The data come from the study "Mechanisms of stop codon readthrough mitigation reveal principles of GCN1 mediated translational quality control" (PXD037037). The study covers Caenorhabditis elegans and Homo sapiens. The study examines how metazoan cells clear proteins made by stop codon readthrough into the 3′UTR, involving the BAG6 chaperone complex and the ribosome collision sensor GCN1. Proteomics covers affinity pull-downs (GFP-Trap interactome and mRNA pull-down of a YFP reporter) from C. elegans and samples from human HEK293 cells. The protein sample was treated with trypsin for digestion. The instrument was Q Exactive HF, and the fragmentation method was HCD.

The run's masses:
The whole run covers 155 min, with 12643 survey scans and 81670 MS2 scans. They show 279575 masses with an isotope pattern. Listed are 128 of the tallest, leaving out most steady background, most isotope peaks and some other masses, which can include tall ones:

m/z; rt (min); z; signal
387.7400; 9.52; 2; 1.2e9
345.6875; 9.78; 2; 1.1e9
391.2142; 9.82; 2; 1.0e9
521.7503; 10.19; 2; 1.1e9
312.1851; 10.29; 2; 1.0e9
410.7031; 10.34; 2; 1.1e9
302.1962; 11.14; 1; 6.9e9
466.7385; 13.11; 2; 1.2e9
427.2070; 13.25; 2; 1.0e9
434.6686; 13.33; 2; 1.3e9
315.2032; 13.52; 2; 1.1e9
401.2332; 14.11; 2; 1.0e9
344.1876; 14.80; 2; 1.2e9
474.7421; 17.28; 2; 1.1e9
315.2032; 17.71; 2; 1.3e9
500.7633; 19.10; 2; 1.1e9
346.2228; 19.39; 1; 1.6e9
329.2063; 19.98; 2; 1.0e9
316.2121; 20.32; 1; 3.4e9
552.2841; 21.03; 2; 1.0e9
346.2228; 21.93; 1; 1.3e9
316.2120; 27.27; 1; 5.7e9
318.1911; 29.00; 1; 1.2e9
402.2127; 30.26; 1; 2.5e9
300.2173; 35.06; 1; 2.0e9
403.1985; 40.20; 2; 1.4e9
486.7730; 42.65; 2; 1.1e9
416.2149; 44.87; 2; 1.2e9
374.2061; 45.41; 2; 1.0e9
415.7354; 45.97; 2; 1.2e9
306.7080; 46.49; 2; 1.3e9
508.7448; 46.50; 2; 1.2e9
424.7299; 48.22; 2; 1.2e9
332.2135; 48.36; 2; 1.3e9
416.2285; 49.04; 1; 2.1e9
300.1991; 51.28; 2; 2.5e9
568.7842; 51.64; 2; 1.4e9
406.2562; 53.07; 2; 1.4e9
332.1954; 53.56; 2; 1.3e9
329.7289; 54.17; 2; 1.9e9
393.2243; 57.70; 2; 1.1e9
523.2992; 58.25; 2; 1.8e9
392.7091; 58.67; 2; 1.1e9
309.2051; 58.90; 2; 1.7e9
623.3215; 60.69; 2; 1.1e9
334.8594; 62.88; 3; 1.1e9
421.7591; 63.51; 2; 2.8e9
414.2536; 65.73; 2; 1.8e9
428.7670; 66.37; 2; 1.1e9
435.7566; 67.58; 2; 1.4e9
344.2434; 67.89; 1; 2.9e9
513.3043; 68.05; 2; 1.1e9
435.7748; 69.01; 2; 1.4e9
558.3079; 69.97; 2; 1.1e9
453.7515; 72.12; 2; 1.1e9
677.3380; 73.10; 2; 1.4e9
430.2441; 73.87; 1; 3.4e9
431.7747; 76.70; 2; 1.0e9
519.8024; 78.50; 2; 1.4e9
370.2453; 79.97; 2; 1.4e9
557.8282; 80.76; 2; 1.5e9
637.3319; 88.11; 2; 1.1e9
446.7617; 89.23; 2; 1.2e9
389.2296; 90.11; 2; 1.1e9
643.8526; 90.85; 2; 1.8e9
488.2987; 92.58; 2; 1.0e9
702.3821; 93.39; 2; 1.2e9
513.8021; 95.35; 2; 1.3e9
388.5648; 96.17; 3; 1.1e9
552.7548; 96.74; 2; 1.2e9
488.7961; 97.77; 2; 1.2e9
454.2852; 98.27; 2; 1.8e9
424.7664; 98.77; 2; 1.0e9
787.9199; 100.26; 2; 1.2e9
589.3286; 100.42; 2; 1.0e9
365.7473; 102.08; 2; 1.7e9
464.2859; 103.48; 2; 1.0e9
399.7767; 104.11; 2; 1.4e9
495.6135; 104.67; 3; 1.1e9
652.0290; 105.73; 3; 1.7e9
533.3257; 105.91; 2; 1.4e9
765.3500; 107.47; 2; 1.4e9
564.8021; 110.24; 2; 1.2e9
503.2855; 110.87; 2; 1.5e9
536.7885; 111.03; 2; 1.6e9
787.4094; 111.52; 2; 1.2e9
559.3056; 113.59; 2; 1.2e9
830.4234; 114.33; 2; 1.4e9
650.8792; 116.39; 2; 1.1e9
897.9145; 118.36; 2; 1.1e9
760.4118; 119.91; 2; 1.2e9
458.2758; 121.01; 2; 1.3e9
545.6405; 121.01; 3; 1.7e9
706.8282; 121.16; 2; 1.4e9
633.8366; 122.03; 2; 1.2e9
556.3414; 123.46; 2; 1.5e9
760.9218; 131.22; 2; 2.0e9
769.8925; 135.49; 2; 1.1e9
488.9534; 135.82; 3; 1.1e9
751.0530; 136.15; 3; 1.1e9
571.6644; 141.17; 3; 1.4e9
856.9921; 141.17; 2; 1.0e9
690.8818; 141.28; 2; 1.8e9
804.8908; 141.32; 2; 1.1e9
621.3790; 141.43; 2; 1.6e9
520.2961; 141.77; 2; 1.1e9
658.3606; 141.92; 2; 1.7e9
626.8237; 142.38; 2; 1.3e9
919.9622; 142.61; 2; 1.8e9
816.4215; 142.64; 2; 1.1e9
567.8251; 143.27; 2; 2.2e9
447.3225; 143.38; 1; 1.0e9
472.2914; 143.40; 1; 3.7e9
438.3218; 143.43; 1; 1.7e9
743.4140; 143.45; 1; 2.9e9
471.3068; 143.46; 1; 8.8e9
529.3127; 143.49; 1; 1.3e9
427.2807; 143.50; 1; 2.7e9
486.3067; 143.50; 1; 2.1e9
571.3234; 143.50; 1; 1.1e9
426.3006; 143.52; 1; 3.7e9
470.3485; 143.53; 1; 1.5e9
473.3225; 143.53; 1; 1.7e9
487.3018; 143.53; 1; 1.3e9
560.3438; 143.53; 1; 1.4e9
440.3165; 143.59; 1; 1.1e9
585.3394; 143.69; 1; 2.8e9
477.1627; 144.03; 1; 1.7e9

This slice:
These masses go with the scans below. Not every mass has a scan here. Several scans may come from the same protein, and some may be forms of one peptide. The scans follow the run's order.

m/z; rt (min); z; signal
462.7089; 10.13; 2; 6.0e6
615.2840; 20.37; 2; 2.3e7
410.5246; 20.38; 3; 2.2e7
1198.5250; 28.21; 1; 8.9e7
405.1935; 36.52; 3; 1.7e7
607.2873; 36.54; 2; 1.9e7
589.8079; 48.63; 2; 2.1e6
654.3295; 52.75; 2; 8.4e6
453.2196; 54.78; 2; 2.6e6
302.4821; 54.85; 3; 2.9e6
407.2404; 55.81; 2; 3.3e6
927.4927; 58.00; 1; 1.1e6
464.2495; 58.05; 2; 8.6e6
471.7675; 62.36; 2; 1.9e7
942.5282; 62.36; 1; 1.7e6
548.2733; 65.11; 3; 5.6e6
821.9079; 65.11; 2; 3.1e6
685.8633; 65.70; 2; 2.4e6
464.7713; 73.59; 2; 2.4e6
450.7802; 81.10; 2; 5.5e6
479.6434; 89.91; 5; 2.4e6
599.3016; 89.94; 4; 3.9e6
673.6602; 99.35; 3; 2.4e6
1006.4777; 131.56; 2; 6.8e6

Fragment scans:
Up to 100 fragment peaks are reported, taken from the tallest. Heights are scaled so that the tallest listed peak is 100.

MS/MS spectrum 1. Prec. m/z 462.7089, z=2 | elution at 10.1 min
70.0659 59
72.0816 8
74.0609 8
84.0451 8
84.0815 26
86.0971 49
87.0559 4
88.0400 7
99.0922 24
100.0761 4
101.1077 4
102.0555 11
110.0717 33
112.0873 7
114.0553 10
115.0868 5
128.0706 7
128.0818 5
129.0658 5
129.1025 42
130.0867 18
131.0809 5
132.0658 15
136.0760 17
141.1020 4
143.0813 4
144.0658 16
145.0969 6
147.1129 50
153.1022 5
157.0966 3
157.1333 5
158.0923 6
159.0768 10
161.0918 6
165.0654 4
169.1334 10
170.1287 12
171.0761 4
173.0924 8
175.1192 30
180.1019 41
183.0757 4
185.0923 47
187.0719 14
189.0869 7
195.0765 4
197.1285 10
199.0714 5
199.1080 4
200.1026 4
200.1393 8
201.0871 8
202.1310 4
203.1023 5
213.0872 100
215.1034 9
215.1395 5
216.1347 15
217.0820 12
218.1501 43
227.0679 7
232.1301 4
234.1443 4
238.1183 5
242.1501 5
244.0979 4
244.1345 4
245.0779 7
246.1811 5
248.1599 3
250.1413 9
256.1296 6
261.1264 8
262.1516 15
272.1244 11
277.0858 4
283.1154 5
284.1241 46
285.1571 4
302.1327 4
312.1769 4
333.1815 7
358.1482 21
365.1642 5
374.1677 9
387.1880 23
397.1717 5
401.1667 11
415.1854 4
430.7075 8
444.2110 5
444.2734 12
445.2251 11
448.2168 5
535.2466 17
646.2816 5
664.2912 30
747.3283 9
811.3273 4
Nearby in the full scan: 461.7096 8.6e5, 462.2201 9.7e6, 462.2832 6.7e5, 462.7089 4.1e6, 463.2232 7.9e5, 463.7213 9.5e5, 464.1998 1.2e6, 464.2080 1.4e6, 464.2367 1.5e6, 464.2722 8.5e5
Proposed sequence: LM[+15.9949]ESGESR (prob. 0.90)
From: Acyl-coenzyme A oxidase acox-1.2 (acox-1.2, O62137) (or a close relative)
Fragment assignments: 86.0971 -> immonium L/I; 175.1192 -> y1; 664.2912 -> y6; 535.2466 -> y5; 262.1516 -> y2; 102.0555 -> immonium E; 197.1285 -> b2-64; 374.1677 -> y3-17; 747.3283 -> y7-64; 430.7075 -> prec-64^2; 84.0451 -> immonium E-18; 261.1264 -> b2; 112.0873 -> immonium R-17; 158.0923 -> y1-17; 448.2168 -> y4; 646.2816 -> y6-18; 811.3273 -> y7

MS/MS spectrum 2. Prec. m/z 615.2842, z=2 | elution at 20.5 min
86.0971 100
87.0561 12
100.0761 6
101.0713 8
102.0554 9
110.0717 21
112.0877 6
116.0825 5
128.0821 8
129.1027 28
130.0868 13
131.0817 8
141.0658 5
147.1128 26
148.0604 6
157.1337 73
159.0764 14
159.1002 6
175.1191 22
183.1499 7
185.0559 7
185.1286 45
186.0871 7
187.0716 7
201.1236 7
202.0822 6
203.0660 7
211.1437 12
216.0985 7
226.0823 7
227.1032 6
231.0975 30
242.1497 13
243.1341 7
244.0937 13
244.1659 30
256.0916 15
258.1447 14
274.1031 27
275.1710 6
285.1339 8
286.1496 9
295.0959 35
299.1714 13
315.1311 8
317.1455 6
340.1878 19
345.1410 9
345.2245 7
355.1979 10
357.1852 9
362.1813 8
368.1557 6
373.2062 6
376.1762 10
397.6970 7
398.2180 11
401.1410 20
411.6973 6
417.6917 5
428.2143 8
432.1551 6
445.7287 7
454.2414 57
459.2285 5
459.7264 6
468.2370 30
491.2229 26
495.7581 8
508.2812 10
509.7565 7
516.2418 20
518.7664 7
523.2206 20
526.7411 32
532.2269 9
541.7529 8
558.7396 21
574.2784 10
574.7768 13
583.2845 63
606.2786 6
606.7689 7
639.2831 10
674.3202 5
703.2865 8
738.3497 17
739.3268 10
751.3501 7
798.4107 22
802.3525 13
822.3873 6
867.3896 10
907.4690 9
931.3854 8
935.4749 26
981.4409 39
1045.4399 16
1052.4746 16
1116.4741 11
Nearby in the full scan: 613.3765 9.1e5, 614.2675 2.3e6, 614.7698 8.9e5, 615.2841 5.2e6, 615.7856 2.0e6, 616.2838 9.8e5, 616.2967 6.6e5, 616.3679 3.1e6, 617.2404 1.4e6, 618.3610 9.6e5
Proposed sequence: LANEVRDHM[+15.9949]E (prob. 0.99)
From: Receptor expression-enhancing protein (yop-1, Q9N4G8)
Fragment assignments: 86.0971 -> immonium L/I; 157.1337 -> a2; 583.2845 -> prec-64^2; 185.1286 -> b2; 981.4409 -> y8-64; 295.0959 -> y2; 526.7411 -> y9-64^2; 231.0975 -> y2-64; 468.2370 -> b8^2; 491.2229 -> y8-64^2; 935.4749 -> b8; 798.4107 -> b7; 110.0717 -> immonium H; 558.7396 -> y9^2; 523.2206 -> y8^2; 738.3497 -> y6-64; 1052.4746 -> y9-64; 1045.4399 -> y8; 802.3525 -> y6; 299.1714 -> b3; 87.0561 -> immonium N; 1116.4741 -> y9; 867.3896 -> y7-64; 639.2831 -> y5-64; 907.4690 -> a8; 102.0554 -> immonium E; 703.2865 -> y5; 428.2143 -> b4; 541.7529 -> b9^2; 931.3854 -> y7; 315.1311 -> int. ANE; 606.7689 -> prec-17^2; 148.0604 -> y1; 368.1557 -> y3-64; 459.7264 -> b8-17^2; 606.2786 -> prec-18^2; 432.1551 -> y3; 112.0877 -> immonium R-17; 459.2285 -> b8-18^2

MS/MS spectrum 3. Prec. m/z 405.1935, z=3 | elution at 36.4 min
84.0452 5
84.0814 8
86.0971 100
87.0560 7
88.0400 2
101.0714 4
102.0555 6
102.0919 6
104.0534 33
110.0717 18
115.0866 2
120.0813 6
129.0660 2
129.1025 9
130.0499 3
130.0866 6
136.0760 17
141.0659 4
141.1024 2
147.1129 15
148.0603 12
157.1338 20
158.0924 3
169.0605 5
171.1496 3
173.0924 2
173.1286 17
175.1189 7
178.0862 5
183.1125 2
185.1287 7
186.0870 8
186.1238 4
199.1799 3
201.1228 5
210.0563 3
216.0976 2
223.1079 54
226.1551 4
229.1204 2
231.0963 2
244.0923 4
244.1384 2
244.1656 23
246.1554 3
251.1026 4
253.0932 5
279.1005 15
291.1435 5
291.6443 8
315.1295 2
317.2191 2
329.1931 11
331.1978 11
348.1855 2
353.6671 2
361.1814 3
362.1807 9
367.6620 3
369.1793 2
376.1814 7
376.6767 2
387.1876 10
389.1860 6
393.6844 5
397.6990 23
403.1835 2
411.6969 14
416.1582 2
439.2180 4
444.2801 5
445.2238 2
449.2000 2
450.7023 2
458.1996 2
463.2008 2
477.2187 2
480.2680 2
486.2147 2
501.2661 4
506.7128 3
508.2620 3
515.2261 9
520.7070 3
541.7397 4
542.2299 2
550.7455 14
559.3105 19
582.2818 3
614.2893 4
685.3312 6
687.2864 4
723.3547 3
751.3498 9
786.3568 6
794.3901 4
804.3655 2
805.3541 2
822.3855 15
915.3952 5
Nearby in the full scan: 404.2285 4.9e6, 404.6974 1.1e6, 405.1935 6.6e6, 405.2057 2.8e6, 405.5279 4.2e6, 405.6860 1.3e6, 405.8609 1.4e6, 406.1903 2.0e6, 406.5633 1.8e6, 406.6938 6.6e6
Relative to scan 2, the neutral mass is about 16.00 Da lighter. Shared peaks include that scan's b2 and y1. Shifted by that mass: scan 2's y2 to 279.1005, y3 to 416.1582, y5 to 687.2864, y6 to 786.3568, y7 to 915.3952.
Proposed sequence: LANEVRDHME (prob. 0.99)
From: Receptor expression-enhancing protein (yop-1, Q9N4G8)
Fragment assignments: 86.0971 -> immonium L/I; 104.0534 -> immonium M; 157.1338 -> a2; 110.0717 -> immonium H; 279.1005 -> y2; 550.7455 -> y9^2; 148.0603 -> y1; 515.2261 -> y8^2; 87.0560 -> immonium N; 185.1287 -> b2; 102.0555 -> immonium E; 786.3568 -> y6; 84.0452 -> immonium E-18; 393.6844 -> y6^2; 915.3952 -> y7; 687.2864 -> y5; 541.7397 -> y9-18^2; 508.2620 -> int. VRDH; 130.0499 -> y1-18; 506.7128 -> y8-17^2; 88.0400 -> immonium D; 416.1582 -> y3; 458.1996 -> y7^2; 315.1295 -> int. ANE; 449.2000 -> y7-18^2; 542.2299 -> y9-17^2

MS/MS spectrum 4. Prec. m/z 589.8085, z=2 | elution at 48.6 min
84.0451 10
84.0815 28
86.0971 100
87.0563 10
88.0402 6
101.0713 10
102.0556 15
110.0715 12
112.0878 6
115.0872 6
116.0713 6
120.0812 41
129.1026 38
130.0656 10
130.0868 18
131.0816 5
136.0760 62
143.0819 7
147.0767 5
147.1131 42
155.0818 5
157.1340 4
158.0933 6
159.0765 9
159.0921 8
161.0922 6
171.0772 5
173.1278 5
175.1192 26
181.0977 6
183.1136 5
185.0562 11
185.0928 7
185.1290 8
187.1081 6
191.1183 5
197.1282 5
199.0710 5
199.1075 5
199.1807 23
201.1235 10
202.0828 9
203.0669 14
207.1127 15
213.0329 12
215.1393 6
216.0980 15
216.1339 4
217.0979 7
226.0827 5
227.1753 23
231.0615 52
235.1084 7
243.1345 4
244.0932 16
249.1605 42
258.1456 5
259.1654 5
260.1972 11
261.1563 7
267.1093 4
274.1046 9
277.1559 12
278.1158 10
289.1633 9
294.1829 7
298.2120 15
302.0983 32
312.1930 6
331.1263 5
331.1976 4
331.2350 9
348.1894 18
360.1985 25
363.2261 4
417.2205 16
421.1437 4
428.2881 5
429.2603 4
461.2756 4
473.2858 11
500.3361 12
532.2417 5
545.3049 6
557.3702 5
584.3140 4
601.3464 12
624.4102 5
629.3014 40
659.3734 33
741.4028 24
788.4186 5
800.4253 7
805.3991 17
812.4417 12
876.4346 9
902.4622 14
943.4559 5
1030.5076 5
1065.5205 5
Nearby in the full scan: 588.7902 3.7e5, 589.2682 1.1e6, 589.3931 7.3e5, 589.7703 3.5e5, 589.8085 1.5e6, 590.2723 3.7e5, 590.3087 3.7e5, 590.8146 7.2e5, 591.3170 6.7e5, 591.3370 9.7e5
Proposed sequence: IYNEPTISNK (prob. 0.99)
From: Mitochondrial fission process protein 1 (mtp-18, Q8T3C8)
Fragment assignments: 86.0971 -> immonium L/I; 136.0760 -> immonium Y; 147.1131 -> y1; 249.1605 -> a2; 129.1026 -> y1-18; 659.3734 -> y6; 84.0815 -> immonium K-17; 348.1894 -> y3; 130.0868 -> y1-17; 102.0556 -> immonium E; 902.4622 -> y8; 277.1559 -> b2; 87.0563 -> immonium N; 84.0451 -> immonium E-18; 261.1563 -> y2; 294.1829 -> int. PTI-18; 312.1930 -> int. PTI; 1065.5205 -> y9; 788.4186 -> y7; 461.2756 -> y4

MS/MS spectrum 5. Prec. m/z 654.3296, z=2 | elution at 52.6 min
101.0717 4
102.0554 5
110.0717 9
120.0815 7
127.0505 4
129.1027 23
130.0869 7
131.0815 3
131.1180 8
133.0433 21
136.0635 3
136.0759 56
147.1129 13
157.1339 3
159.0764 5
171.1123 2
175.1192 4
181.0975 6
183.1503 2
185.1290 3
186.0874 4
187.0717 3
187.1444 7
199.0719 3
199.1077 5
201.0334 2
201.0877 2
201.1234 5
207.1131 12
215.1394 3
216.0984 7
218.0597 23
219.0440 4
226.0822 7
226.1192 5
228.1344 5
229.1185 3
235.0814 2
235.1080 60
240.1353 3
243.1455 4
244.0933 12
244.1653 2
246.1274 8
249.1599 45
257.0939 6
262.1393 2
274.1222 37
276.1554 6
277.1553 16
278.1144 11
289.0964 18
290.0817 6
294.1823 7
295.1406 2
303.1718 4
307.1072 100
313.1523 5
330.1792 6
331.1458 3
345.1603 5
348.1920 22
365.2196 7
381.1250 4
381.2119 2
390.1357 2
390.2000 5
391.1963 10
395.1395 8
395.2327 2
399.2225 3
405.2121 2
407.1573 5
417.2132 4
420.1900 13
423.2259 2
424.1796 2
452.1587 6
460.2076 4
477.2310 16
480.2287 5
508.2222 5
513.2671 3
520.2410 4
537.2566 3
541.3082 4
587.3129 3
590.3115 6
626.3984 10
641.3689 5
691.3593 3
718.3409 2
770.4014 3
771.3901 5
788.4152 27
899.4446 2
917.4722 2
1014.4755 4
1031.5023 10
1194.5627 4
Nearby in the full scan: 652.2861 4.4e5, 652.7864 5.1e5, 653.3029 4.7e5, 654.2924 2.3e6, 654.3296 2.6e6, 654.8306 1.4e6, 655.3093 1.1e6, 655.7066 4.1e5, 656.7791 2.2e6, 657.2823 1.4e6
Relative to scan 4, this peptide measures about 129.04 Da heavier. Recurring here: that scan's b2. Shifted by that mass: scan 4's y1 to 276.1554 (y2 here), y2 to 390.2000 (y3 here), y3 to 477.2310 (y4 here), y4 to 590.3115 (y5 here), y6 to 788.4152 (y7 here).
Proposed sequence: IYNEPTISNKE (prob. 0.99)
From: Mitochondrial fission process protein 1 (mtp-18, Q8T3C8)
Fragment assignments: 136.0759 -> immonium Y; 249.1599 -> a2; 788.4152 -> y7; 477.2310 -> y4; 277.1553 -> b2; 391.1963 -> b3; 1031.5023 -> y9; 276.1554 -> y2; 330.1792 -> int. SNK; 590.3115 -> y5; 390.2000 -> y3; 407.1573 -> int. YNE; 771.3901 -> y7-17; 102.0554 -> immonium E; 460.2076 -> y4-17; 520.2410 -> b4; 1194.5627 -> y10; 691.3593 -> y6; 770.4014 -> y7-18; 513.2671 -> int. PTISN; 399.2225 -> int. PTIS; 899.4446 -> y8-18; 718.3409 -> b6

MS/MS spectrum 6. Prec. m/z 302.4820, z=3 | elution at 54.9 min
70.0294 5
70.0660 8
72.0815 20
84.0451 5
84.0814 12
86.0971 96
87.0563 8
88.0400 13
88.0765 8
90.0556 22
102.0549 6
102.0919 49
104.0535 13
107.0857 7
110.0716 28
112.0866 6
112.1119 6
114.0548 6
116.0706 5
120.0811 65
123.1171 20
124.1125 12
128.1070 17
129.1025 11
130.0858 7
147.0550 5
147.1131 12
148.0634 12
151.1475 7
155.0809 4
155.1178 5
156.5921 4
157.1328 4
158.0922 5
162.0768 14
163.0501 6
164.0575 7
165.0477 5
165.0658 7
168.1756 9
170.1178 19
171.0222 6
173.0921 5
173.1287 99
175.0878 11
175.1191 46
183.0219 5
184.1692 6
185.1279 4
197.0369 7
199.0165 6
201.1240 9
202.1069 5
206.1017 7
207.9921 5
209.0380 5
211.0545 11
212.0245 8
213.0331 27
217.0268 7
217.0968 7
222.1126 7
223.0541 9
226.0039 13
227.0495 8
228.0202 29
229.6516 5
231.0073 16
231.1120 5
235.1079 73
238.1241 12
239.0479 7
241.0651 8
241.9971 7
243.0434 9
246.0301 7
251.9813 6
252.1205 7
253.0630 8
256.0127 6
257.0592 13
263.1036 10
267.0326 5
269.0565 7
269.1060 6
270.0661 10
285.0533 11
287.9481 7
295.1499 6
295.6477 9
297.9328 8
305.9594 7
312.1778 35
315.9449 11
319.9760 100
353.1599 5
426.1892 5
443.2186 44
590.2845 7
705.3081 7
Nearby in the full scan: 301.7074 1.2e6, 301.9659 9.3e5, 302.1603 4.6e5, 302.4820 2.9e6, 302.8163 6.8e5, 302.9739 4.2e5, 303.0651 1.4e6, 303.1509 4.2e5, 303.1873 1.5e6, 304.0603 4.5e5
Proposed sequence: SIDFMHR (prob. 0.99)
From: Yolk receptor RME-2 (Q9U4E4)
Fragment assignments: 173.1287 -> a2; 86.0971 -> immonium L/I; 120.0811 -> immonium F; 175.1191 -> y1; 443.2186 -> y3; 312.1778 -> y2; 110.0716 -> immonium H; 104.0535 -> immonium M; 88.0400 -> immonium D; 295.6477 -> y4^2; 201.1240 -> b2; 590.2845 -> y4; 705.3081 -> y5; 222.1126 -> y3^2; 295.1499 -> y2-17; 112.0866 -> immonium R-17; 158.0922 -> y1-17; 353.1599 -> y5^2; 426.1892 -> y3-17; 156.5921 -> y2^2

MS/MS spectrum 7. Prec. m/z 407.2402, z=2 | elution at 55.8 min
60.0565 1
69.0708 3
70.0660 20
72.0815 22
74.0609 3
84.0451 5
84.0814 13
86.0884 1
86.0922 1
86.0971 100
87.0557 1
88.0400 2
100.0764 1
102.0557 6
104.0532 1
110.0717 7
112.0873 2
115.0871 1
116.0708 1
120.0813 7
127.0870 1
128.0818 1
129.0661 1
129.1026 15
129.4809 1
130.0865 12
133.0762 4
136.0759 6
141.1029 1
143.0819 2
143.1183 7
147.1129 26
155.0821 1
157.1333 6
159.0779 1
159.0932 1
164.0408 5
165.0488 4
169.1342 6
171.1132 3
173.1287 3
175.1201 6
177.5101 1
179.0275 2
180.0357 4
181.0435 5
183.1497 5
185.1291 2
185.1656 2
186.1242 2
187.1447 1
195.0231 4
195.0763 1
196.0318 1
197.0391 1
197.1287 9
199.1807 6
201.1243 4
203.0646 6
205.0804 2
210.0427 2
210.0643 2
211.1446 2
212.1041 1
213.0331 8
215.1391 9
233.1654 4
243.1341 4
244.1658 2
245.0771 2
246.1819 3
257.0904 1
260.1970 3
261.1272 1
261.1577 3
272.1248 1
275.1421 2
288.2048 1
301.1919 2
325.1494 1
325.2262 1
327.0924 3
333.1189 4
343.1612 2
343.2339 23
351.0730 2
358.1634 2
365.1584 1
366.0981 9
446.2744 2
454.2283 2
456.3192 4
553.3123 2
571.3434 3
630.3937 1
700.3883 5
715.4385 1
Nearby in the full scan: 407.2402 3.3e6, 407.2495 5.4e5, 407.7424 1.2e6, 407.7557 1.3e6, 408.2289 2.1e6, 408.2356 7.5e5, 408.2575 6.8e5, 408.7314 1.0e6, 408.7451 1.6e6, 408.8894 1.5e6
Proposed sequence: IEDIPVK (prob. 0.98)
From: Acyl-coenzyme A oxidase acox-1.2 (acox-1.2, O62137) (or a close relative)
Fragment assignments: 86.0971 -> immonium L/I; 147.1129 -> y1; 343.2339 -> y3; 72.0815 -> immonium V; 70.0660 -> immonium P; 129.1026 -> y1-18; 84.0814 -> immonium K-17; 130.0865 -> y1-17; 215.1391 -> a2; 197.1287 -> int. PV; 102.0557 -> immonium E; 169.1342 -> int. PV-28; 700.3883 -> y6; 183.1497 -> int. IP-28; 84.0451 -> immonium E-18; 456.3192 -> y4; 243.1341 -> b2; 571.3434 -> y5; 246.1819 -> y2; 245.0771 -> int. ED; 211.1446 -> int. IP; 358.1634 -> b3; 88.0400 -> immonium D; 325.2262 -> y3-18

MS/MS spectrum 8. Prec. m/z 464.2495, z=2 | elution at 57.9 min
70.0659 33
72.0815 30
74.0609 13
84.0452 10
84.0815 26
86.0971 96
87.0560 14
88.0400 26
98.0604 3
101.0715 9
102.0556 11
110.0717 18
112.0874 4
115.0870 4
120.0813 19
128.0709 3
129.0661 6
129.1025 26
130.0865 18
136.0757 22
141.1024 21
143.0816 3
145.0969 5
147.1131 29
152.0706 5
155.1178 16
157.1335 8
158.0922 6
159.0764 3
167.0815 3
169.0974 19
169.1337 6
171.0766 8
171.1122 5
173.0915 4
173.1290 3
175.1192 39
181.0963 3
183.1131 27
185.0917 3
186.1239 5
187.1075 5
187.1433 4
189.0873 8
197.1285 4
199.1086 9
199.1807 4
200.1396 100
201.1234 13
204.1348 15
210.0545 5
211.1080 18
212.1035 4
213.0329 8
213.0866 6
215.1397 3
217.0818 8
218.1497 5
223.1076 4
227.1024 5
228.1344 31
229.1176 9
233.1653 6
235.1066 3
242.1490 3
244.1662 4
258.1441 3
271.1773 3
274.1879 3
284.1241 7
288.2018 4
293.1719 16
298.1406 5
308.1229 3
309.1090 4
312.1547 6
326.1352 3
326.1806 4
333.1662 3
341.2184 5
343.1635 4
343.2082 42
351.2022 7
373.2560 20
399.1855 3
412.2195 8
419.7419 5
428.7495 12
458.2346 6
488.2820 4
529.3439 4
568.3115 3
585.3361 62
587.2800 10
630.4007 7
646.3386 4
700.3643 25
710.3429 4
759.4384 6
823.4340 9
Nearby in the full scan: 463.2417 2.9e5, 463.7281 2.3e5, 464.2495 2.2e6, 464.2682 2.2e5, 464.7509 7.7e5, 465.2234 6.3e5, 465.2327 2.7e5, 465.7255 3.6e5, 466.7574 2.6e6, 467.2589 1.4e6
Proposed sequence: NLDPDVVR (prob. 0.98)
From: Arginyl-tRNA--protein transferase 1 (ate-1, P90914)
Fragment assignments: 200.1396 -> a2; 86.0971 -> immonium L/I; 585.3361 -> y5; 175.1192 -> y1; 70.0659 -> immonium P; 228.1344 -> b2; 72.0815 -> immonium V; 88.0400 -> immonium D; 700.3643 -> y6; 373.2560 -> y3; 211.1080 -> b2-17; 293.1719 -> y5^2; 87.0560 -> a1; 201.1234 -> int. LD-28; 229.1176 -> int. LD; 213.0866 -> int. DP; 312.1547 -> int. PDV; 158.0922 -> y1-17; 112.0874 -> immonium R-17; 343.1635 -> b3; 488.2820 -> y4; 326.1352 -> b3-17; 274.1879 -> y2; 568.3115 -> y5-17; 185.0917 -> int. DP-28

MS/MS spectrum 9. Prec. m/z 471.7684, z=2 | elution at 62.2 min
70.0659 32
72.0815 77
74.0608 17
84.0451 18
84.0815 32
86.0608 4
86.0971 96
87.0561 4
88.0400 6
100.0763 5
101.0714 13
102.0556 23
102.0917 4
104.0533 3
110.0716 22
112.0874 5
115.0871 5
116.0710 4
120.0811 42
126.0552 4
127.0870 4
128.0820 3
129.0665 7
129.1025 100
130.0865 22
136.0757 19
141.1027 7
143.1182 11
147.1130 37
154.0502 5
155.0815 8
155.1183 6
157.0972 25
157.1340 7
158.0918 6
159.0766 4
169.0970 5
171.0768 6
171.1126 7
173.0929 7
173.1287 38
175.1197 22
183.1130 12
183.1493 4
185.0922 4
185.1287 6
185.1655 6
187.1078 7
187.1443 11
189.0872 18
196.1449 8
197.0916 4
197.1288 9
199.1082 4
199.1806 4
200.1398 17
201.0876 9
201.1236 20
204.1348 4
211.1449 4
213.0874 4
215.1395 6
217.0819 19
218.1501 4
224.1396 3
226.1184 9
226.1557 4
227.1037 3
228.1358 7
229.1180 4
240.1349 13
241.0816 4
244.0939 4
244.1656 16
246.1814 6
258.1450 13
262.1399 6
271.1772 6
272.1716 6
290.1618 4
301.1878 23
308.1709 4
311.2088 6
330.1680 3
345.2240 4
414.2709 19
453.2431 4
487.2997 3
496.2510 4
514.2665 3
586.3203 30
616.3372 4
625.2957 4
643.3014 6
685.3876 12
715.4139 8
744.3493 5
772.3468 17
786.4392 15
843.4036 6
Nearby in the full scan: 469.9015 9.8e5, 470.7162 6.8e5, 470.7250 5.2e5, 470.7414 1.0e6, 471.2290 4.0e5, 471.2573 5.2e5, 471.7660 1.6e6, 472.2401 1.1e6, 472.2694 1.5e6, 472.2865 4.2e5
Proposed sequence: GVTVGDIGPK (prob. 0.99)
From: Acyl-coenzyme A oxidase acox-1.2 (acox-1.2, O62137)
Fragment assignments: 129.1025 -> a2; 86.0971 -> immonium L/I; 72.0815 -> immonium V; 173.1287 -> int. VT-28; 147.1130 -> y1; 70.0659 -> immonium P; 84.0815 -> immonium K-17; 586.3203 -> y6; 157.0972 -> b2; 301.1878 -> y3; 130.0865 -> y1-17; 201.1236 -> int. VT; 414.2709 -> y4; 74.0608 -> immonium T; 244.1656 -> y2; 786.4392 -> y8; 240.1349 -> b3-18; 258.1450 -> b3; 685.3876 -> y7; 183.1130 -> int. VT-18; 143.1182 -> int. IG-28; 155.0815 -> int. GP; 171.1126 -> int. IG; 88.0400 -> immonium D; 127.0870 -> int. GP-28; 226.1557 -> y2-18; 229.1180 -> int. DI

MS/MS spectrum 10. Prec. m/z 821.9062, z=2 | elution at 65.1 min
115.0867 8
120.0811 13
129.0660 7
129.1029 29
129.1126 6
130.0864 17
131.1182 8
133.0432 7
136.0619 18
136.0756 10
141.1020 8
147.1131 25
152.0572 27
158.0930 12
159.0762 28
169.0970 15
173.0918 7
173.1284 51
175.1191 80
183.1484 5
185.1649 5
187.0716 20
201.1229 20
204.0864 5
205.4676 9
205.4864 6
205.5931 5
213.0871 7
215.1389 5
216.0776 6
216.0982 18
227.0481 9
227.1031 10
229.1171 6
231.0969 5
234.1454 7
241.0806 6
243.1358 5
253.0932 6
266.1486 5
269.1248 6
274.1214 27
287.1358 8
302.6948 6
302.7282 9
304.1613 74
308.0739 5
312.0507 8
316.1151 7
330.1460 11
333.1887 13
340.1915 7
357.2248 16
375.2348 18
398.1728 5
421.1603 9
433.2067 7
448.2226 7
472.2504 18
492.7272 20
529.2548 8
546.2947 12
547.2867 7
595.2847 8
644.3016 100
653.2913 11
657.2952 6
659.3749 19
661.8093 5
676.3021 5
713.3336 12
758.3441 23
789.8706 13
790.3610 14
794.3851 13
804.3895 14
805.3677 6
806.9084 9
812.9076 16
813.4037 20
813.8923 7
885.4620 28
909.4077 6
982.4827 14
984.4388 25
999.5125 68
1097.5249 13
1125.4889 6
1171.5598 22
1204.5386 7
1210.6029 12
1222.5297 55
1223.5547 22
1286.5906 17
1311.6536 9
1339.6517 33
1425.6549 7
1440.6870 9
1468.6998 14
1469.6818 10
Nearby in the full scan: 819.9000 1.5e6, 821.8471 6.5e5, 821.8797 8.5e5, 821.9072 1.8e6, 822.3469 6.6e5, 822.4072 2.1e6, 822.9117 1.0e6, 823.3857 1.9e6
Proposed sequence: SIRDGDNPELLEER (prob. 0.99)
From: Acyl-coenzyme A oxidase acox-1.2 (acox-1.2, O62137)
Fragment assignments: 644.3016 -> b6; 175.1191 -> y1; 304.1613 -> y2; 999.5125 -> y8; 173.1284 -> a2; 1339.6517 -> b12; 885.4620 -> y7; 984.4388 -> b9; 758.3441 -> b7; 1171.5598 -> y10; 492.7272 -> b9^2; 201.1229 -> b2; 813.4037 -> prec-17^2; 659.3749 -> y5; 472.2504 -> b4; 1286.5906 -> y11; 812.9076 -> prec-18^2; 357.2248 -> b3; 982.4827 -> y8-17; 1468.6998 -> b13; 1097.5249 -> b10; 713.3336 -> y12-17^2; 1210.6029 -> b11; 158.0930 -> y1-17; 546.2947 -> y4; 227.1031 -> int. PE; 1311.6536 -> a12; 287.1358 -> y2-17; 529.2548 -> y4-17; 433.2067 -> y3; 1425.6549 -> y12-17; 129.1126 -> immonium R; 215.1389 -> int. EL-28; 661.8093 -> b12-17^2; 243.1358 -> int. EL

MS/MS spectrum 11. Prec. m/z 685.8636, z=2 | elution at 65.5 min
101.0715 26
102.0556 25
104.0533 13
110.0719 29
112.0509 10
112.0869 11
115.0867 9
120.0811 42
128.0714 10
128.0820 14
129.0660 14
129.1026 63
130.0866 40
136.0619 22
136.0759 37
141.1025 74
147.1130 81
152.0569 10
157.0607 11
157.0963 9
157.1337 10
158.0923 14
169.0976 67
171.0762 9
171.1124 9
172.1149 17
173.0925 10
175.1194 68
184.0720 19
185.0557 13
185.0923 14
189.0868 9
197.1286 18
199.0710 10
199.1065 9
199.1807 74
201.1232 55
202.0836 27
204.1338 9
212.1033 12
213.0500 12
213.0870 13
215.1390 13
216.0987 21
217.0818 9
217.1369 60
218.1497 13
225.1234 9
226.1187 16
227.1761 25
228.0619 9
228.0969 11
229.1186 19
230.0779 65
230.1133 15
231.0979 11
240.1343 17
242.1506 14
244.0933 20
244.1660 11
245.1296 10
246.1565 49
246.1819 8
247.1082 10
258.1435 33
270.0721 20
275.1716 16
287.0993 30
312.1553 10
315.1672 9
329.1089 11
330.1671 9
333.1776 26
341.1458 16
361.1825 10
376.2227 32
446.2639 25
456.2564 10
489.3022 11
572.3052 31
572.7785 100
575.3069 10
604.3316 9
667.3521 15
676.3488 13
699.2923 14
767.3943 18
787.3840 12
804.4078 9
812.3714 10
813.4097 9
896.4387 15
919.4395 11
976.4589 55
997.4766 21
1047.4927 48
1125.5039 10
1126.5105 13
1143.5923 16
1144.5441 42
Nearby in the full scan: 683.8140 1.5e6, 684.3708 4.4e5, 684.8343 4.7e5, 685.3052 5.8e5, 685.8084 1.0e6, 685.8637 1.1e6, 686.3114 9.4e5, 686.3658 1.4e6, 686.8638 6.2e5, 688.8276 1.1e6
Proposed sequence: ILPAGDQTEIGEK (prob. 0.99)
From: Multidrug resistance protein mrp-7 (mrp-7, Q9U2G5)
Fragment assignments: 572.7785 -> y11^2; 147.1130 -> y1; 199.1807 -> a2; 129.1026 -> y1-18; 976.4589 -> y9; 1047.4927 -> y10; 1144.5441 -> y11; 130.0866 -> y1-17; 258.1435 -> y2-18; 333.1776 -> y3; 101.0715 -> immonium Q; 227.1761 -> b2; 102.0556 -> immonium E; 446.2639 -> y4; 244.0933 -> int. AGD; 226.1187 -> int. PAG; 341.1458 -> int. PAGD; 676.3488 -> y6; 787.3840 -> y7-17; 919.4395 -> y8; 575.3069 -> y5; 804.4078 -> y7; 315.1672 -> y3-18; 330.1671 -> y6-17^2

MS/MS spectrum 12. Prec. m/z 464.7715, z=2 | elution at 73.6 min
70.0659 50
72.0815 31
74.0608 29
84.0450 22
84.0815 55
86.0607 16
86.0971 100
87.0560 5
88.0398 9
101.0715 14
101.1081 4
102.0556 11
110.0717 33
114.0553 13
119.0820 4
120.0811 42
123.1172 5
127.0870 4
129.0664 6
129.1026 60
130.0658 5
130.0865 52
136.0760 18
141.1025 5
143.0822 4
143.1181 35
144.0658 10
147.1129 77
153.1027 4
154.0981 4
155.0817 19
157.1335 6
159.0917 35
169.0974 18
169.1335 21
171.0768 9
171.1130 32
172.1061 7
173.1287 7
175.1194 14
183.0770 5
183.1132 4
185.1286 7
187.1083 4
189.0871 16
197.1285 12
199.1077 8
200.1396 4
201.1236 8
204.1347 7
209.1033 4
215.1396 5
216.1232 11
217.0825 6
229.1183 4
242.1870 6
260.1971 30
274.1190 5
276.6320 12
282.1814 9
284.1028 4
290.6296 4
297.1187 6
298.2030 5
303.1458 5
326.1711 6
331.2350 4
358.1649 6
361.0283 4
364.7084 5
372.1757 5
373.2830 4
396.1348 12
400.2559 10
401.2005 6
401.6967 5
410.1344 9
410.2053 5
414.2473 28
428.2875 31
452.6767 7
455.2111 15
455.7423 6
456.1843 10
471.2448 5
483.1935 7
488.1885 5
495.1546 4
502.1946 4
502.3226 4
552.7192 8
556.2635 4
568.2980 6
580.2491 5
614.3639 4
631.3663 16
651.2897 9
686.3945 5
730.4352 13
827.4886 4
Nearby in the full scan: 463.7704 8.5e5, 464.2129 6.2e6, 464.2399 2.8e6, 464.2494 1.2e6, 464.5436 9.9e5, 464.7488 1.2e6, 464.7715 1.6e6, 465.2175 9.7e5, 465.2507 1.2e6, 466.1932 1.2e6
Proposed sequence: TPVEEIIK (prob. 0.99)
From: Mitochondrial fission process protein 1 (mtp-18, Q8T3C8)
Fragment assignments: 86.0971 -> immonium L/I; 147.1129 -> y1; 129.1026 -> y1-18; 84.0815 -> immonium K-17; 130.0865 -> y1-17; 70.0659 -> immonium P; 171.1130 -> a2; 72.0815 -> immonium V; 260.1971 -> y2; 74.0608 -> a1; 414.2473 -> y7^2; 84.0450 -> immonium E-18; 631.3663 -> y5; 455.2111 -> int. PVEE; 730.4352 -> y6; 102.0556 -> immonium E; 199.1077 -> b2; 326.1711 -> int. PVE; 568.2980 -> int. PVEEI; 242.1870 -> y2-18; 471.2448 -> int. VEEI; 372.1757 -> int. EEI; 502.3226 -> y4; 827.4886 -> y7; 373.2830 -> y3; 556.2635 -> b5; 101.1081 -> immonium K

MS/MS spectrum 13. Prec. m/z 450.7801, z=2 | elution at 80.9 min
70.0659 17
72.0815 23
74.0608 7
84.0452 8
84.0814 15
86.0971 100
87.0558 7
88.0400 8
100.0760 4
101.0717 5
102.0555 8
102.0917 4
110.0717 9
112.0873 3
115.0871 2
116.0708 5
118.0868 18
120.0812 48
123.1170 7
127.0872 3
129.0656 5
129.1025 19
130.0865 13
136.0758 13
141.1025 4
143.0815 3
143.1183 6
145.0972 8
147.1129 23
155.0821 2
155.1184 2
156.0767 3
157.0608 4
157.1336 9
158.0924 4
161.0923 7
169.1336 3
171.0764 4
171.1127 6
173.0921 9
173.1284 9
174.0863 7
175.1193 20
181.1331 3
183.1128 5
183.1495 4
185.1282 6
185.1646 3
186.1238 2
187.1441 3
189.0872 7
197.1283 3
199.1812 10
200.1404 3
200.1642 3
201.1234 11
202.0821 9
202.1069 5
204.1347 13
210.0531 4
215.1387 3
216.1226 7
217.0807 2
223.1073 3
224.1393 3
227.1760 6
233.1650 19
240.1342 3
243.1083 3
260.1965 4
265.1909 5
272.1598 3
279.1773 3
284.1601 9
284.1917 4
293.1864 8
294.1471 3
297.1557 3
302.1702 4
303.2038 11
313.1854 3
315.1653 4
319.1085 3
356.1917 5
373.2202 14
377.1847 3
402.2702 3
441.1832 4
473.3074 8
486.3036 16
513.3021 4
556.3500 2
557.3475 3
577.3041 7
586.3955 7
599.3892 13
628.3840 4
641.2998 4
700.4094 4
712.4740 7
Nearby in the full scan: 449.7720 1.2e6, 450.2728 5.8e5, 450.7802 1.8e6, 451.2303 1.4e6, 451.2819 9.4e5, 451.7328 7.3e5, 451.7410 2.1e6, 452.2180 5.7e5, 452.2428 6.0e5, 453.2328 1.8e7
Proposed sequence: NSLIAVVGK (prob. 0.99)
From: Multidrug resistance protein mrp-7 (mrp-7, Q9U2G5)
Fragment assignments: 86.0971 -> immonium L/I; 147.1129 -> y1; 72.0815 -> immonium V; 129.1025 -> y1-18; 84.0814 -> immonium K-17; 130.0865 -> y1-17; 204.1347 -> y2; 303.2038 -> y3; 202.0821 -> b2; 473.3074 -> y5; 174.0863 -> a2; 87.0558 -> a1; 586.3955 -> y6; 315.1653 -> b3; 402.2702 -> y4; 297.1557 -> b3-18; 186.1238 -> y2-18

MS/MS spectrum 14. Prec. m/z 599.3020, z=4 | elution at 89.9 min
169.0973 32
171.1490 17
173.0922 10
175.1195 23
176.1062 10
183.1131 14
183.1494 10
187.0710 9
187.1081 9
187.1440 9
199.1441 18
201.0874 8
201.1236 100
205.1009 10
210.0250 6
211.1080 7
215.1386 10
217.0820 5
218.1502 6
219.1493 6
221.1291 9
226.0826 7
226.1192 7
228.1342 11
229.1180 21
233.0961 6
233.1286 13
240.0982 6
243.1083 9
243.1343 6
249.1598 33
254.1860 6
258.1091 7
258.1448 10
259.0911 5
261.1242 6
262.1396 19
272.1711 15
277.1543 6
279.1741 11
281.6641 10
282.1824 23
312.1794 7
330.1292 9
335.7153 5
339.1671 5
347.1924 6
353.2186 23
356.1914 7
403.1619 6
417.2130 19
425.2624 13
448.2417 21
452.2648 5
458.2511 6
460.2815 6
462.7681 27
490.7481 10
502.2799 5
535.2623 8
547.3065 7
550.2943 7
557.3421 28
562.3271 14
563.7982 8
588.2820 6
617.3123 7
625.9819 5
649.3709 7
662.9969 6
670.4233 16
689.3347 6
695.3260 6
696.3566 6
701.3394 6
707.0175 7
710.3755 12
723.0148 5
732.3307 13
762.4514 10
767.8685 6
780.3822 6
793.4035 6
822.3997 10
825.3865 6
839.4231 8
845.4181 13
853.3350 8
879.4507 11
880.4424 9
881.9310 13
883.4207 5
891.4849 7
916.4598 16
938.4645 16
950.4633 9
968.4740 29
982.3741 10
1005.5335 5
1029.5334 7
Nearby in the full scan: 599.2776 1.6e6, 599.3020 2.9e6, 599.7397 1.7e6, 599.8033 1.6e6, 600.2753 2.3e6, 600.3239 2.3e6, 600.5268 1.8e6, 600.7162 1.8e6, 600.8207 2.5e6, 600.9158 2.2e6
Proposed sequence: YLNQLIDRDNEEESLHLHR (prob. 0.99)
From: Acyl-coenzyme A oxidase acox-1.2 (acox-1.2, O62137)
Fragment assignments: 249.1598 -> a2; 175.1195 -> y1; 938.4645 -> y15^2; 562.3271 -> y4; 881.9310 -> y14^2; 425.2624 -> y3; 762.4514 -> y6; 281.6641 -> y4^2; 891.4849 -> y7; 312.1794 -> y2; 825.3865 -> y13^2; 277.1543 -> b2; 588.2820 -> y14^3; 767.8685 -> y12^2; 625.9819 -> y15^3

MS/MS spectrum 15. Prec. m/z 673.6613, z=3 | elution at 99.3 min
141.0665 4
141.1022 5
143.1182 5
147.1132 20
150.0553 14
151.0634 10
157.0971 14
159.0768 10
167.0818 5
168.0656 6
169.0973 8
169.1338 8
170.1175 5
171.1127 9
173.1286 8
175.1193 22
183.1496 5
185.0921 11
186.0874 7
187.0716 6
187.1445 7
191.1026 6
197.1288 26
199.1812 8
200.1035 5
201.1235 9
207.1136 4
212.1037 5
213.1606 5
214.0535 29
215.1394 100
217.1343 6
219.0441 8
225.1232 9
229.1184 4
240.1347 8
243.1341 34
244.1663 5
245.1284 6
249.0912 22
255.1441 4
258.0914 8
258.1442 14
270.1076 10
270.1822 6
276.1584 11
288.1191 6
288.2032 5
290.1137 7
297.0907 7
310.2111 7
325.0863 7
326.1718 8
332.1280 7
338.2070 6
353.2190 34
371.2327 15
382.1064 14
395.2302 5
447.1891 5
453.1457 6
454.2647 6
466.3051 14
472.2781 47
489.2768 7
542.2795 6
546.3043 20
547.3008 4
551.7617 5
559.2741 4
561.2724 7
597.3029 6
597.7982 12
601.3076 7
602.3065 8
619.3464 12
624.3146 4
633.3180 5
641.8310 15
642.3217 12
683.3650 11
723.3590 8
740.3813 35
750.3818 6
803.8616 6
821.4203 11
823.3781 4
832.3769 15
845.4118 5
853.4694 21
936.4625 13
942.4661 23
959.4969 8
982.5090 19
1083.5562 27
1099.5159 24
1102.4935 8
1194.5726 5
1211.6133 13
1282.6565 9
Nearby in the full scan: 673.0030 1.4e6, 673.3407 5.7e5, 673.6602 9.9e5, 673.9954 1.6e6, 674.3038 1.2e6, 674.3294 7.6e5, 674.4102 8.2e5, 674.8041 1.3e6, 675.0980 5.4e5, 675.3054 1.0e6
Proposed sequence: EIIGC[+57.0215]YAQ[+0.9840]TELGHGSNLR (prob. 0.35); EIIGC[+57.0215]YAQTELGHGSNLR at M+1 (prob. 0.10)
From: Acyl-coenzyme A oxidase acox-1.2 (acox-1.2, O62137), if the peptide is right
Fragment assignments (best match): 215.1394 -> a2; 740.3813 -> y7; 243.1341 -> b2; 1083.5562 -> y10; 175.1193 -> y1; 853.4694 -> y8; 546.3043 -> y5; 982.5090 -> y9; 832.3769 -> y15^2; 936.4625 -> y17-18^2; 642.3217 -> y12^2; 597.7982 -> y11-18^2; 683.3650 -> y6; 225.1232 -> b2-18; 723.3590 -> y7-17; 489.2768 -> y4; 338.2070 -> b3-18; 803.8616 -> y14^2; 542.2795 -> y10^2; 633.3180 -> y12-18^2; 395.2302 -> b4-18; 288.2032 -> y2; 1194.5726 -> y11-18; 823.3781 -> y15-18^2

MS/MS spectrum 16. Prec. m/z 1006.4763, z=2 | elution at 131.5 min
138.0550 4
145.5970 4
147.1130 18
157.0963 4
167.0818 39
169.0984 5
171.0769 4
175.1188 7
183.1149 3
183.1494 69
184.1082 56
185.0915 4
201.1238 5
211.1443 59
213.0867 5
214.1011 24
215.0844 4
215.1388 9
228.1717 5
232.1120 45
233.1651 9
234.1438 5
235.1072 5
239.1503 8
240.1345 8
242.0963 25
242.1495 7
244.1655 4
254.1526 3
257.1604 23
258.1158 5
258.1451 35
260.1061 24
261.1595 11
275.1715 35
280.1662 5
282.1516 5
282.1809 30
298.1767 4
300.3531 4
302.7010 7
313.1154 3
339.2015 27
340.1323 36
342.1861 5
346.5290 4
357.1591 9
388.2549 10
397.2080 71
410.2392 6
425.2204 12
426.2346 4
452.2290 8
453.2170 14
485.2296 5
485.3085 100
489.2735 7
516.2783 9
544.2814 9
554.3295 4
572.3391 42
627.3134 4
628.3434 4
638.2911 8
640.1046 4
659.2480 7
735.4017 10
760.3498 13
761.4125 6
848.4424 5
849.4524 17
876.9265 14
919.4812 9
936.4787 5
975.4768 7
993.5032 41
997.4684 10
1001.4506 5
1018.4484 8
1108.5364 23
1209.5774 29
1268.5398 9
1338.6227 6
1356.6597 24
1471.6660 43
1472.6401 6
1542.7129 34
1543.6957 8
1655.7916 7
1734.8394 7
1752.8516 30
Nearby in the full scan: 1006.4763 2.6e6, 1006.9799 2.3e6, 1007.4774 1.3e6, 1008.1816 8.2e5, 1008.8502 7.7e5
Proposed sequence: QMPLADFTDGSNYSPIQK (prob. 0.99)
From: Yolk receptor RME-2 (Q9U4E4)
Fragment assignments: 485.3085 -> y4; 397.2080 -> int. PLAD; 183.1494 -> int. PL-28; 211.1443 -> int. PL; 232.1120 -> a2; 1471.6660 -> y13; 572.3391 -> y5; 993.5032 -> y9; 167.0818 -> int. SP-18; 340.1323 -> b3-17; 258.1451 -> y2-17; 275.1715 -> y2; 1542.7129 -> y14; 282.1809 -> int. PLA; 1752.8516 -> y16; 1209.5774 -> y11; 339.2015 -> int. PIQ; 242.0963 -> b2-18; 260.1061 -> b2; 1356.6597 -> y12; 1108.5364 -> y10; 257.1604 -> y2-18; 147.1130 -> y1; 849.4524 -> y7; 453.2170 -> b4-17; 876.9265 -> y16^2; 997.4684 -> prec-18^2; 735.4017 -> y6; 388.2549 -> y3; 357.1591 -> b3; 638.2911 -> b6-18; 452.2290 -> b4-18; 242.1495 -> int. IQ; 1734.8394 -> y16-18; 1655.7916 -> y15; 975.4768 -> y9-18; 1338.6227 -> y12-18; 1001.4506 -> b9-18; 342.1861 -> int. MPL; 936.4787 -> y8; 280.1662 -> int. SPI-18; 426.2346 -> int. SPIQ; 298.1767 -> int. SPI; 554.3295 -> y5-18; 157.0963 -> int. SP-28; 185.0915 -> int. SP

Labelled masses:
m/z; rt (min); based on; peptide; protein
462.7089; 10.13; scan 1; LM[+15.9949]ESGESR; acox-1.2 (or a close relative)
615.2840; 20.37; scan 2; LANEVRDHM[+15.9949]E; yop-1
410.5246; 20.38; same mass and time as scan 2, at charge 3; LANEVRDHM[+15.9949]E; yop-1
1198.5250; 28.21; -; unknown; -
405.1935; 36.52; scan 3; LANEVRDHME; yop-1
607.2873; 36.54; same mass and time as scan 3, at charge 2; LANEVRDHME; yop-1
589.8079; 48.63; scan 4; IYNEPTISNK; mtp-18
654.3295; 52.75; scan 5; IYNEPTISNKE; mtp-18
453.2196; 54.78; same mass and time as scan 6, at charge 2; SIDFMHR; Yolk receptor RME-2 (Q9U4E4)
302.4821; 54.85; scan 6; SIDFMHR; Yolk receptor RME-2 (Q9U4E4)
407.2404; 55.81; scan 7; IEDIPVK; acox-1.2 (or a close relative)
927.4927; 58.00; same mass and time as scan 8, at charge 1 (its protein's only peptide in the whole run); NLDPDVVR; ate-1 (rests on one peptide)
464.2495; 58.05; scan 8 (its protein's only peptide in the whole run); NLDPDVVR; ate-1 (rests on one peptide)
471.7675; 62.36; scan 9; GVTVGDIGPK; acox-1.2
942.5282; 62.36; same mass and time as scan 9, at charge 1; GVTVGDIGPK; acox-1.2
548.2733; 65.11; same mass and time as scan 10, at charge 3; SIRDGDNPELLEER; acox-1.2
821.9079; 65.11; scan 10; SIRDGDNPELLEER; acox-1.2
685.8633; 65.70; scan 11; ILPAGDQTEIGEK; mrp-7
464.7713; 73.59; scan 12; TPVEEIIK; mtp-18
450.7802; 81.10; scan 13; NSLIAVVGK; mrp-7
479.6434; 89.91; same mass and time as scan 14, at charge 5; YLNQLIDRDNEEESLHLHR; acox-1.2
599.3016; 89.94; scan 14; YLNQLIDRDNEEESLHLHR; acox-1.2
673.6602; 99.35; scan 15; EIIGC[+57.0215]YAQ[+0.9840]TELGHGSNLR (only a guess); acox-1.2, if the peptide is right
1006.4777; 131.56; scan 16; QMPLADFTDGSNYSPIQK; Yolk receptor RME-2 (Q9U4E4)

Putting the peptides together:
- Scans 1, 7, 9, 10 and 14: 5 peptides of Acyl-coenzyme A oxidase acox-1.2 (acox-1.2, O62137). These scans cover residues 5-18, 83-101, 231-240, 505-512 and 546-552 of its 661 residues. 2 of the peptides could also come from a close relative. Scan 15 may belong here too.
- Scans 4, 5 and 12: 3 peptides of Mitochondrial fission process protein 1 (mtp-18, Q8T3C8). These scans cover residues 2-9 and 156-166 of its 166 residues.
- Scans 6 and 16: 2 peptides of Yolk receptor RME-2 (Q9U4E4). These scans cover residues 400-417 and 426-432 of its 925 residues.
- Scans 11 and 13: 2 peptides of Multidrug resistance protein mrp-7 (mrp-7, Q9U2G5). These scans cover residues 652-660 and 733-745 of its 1525 residues.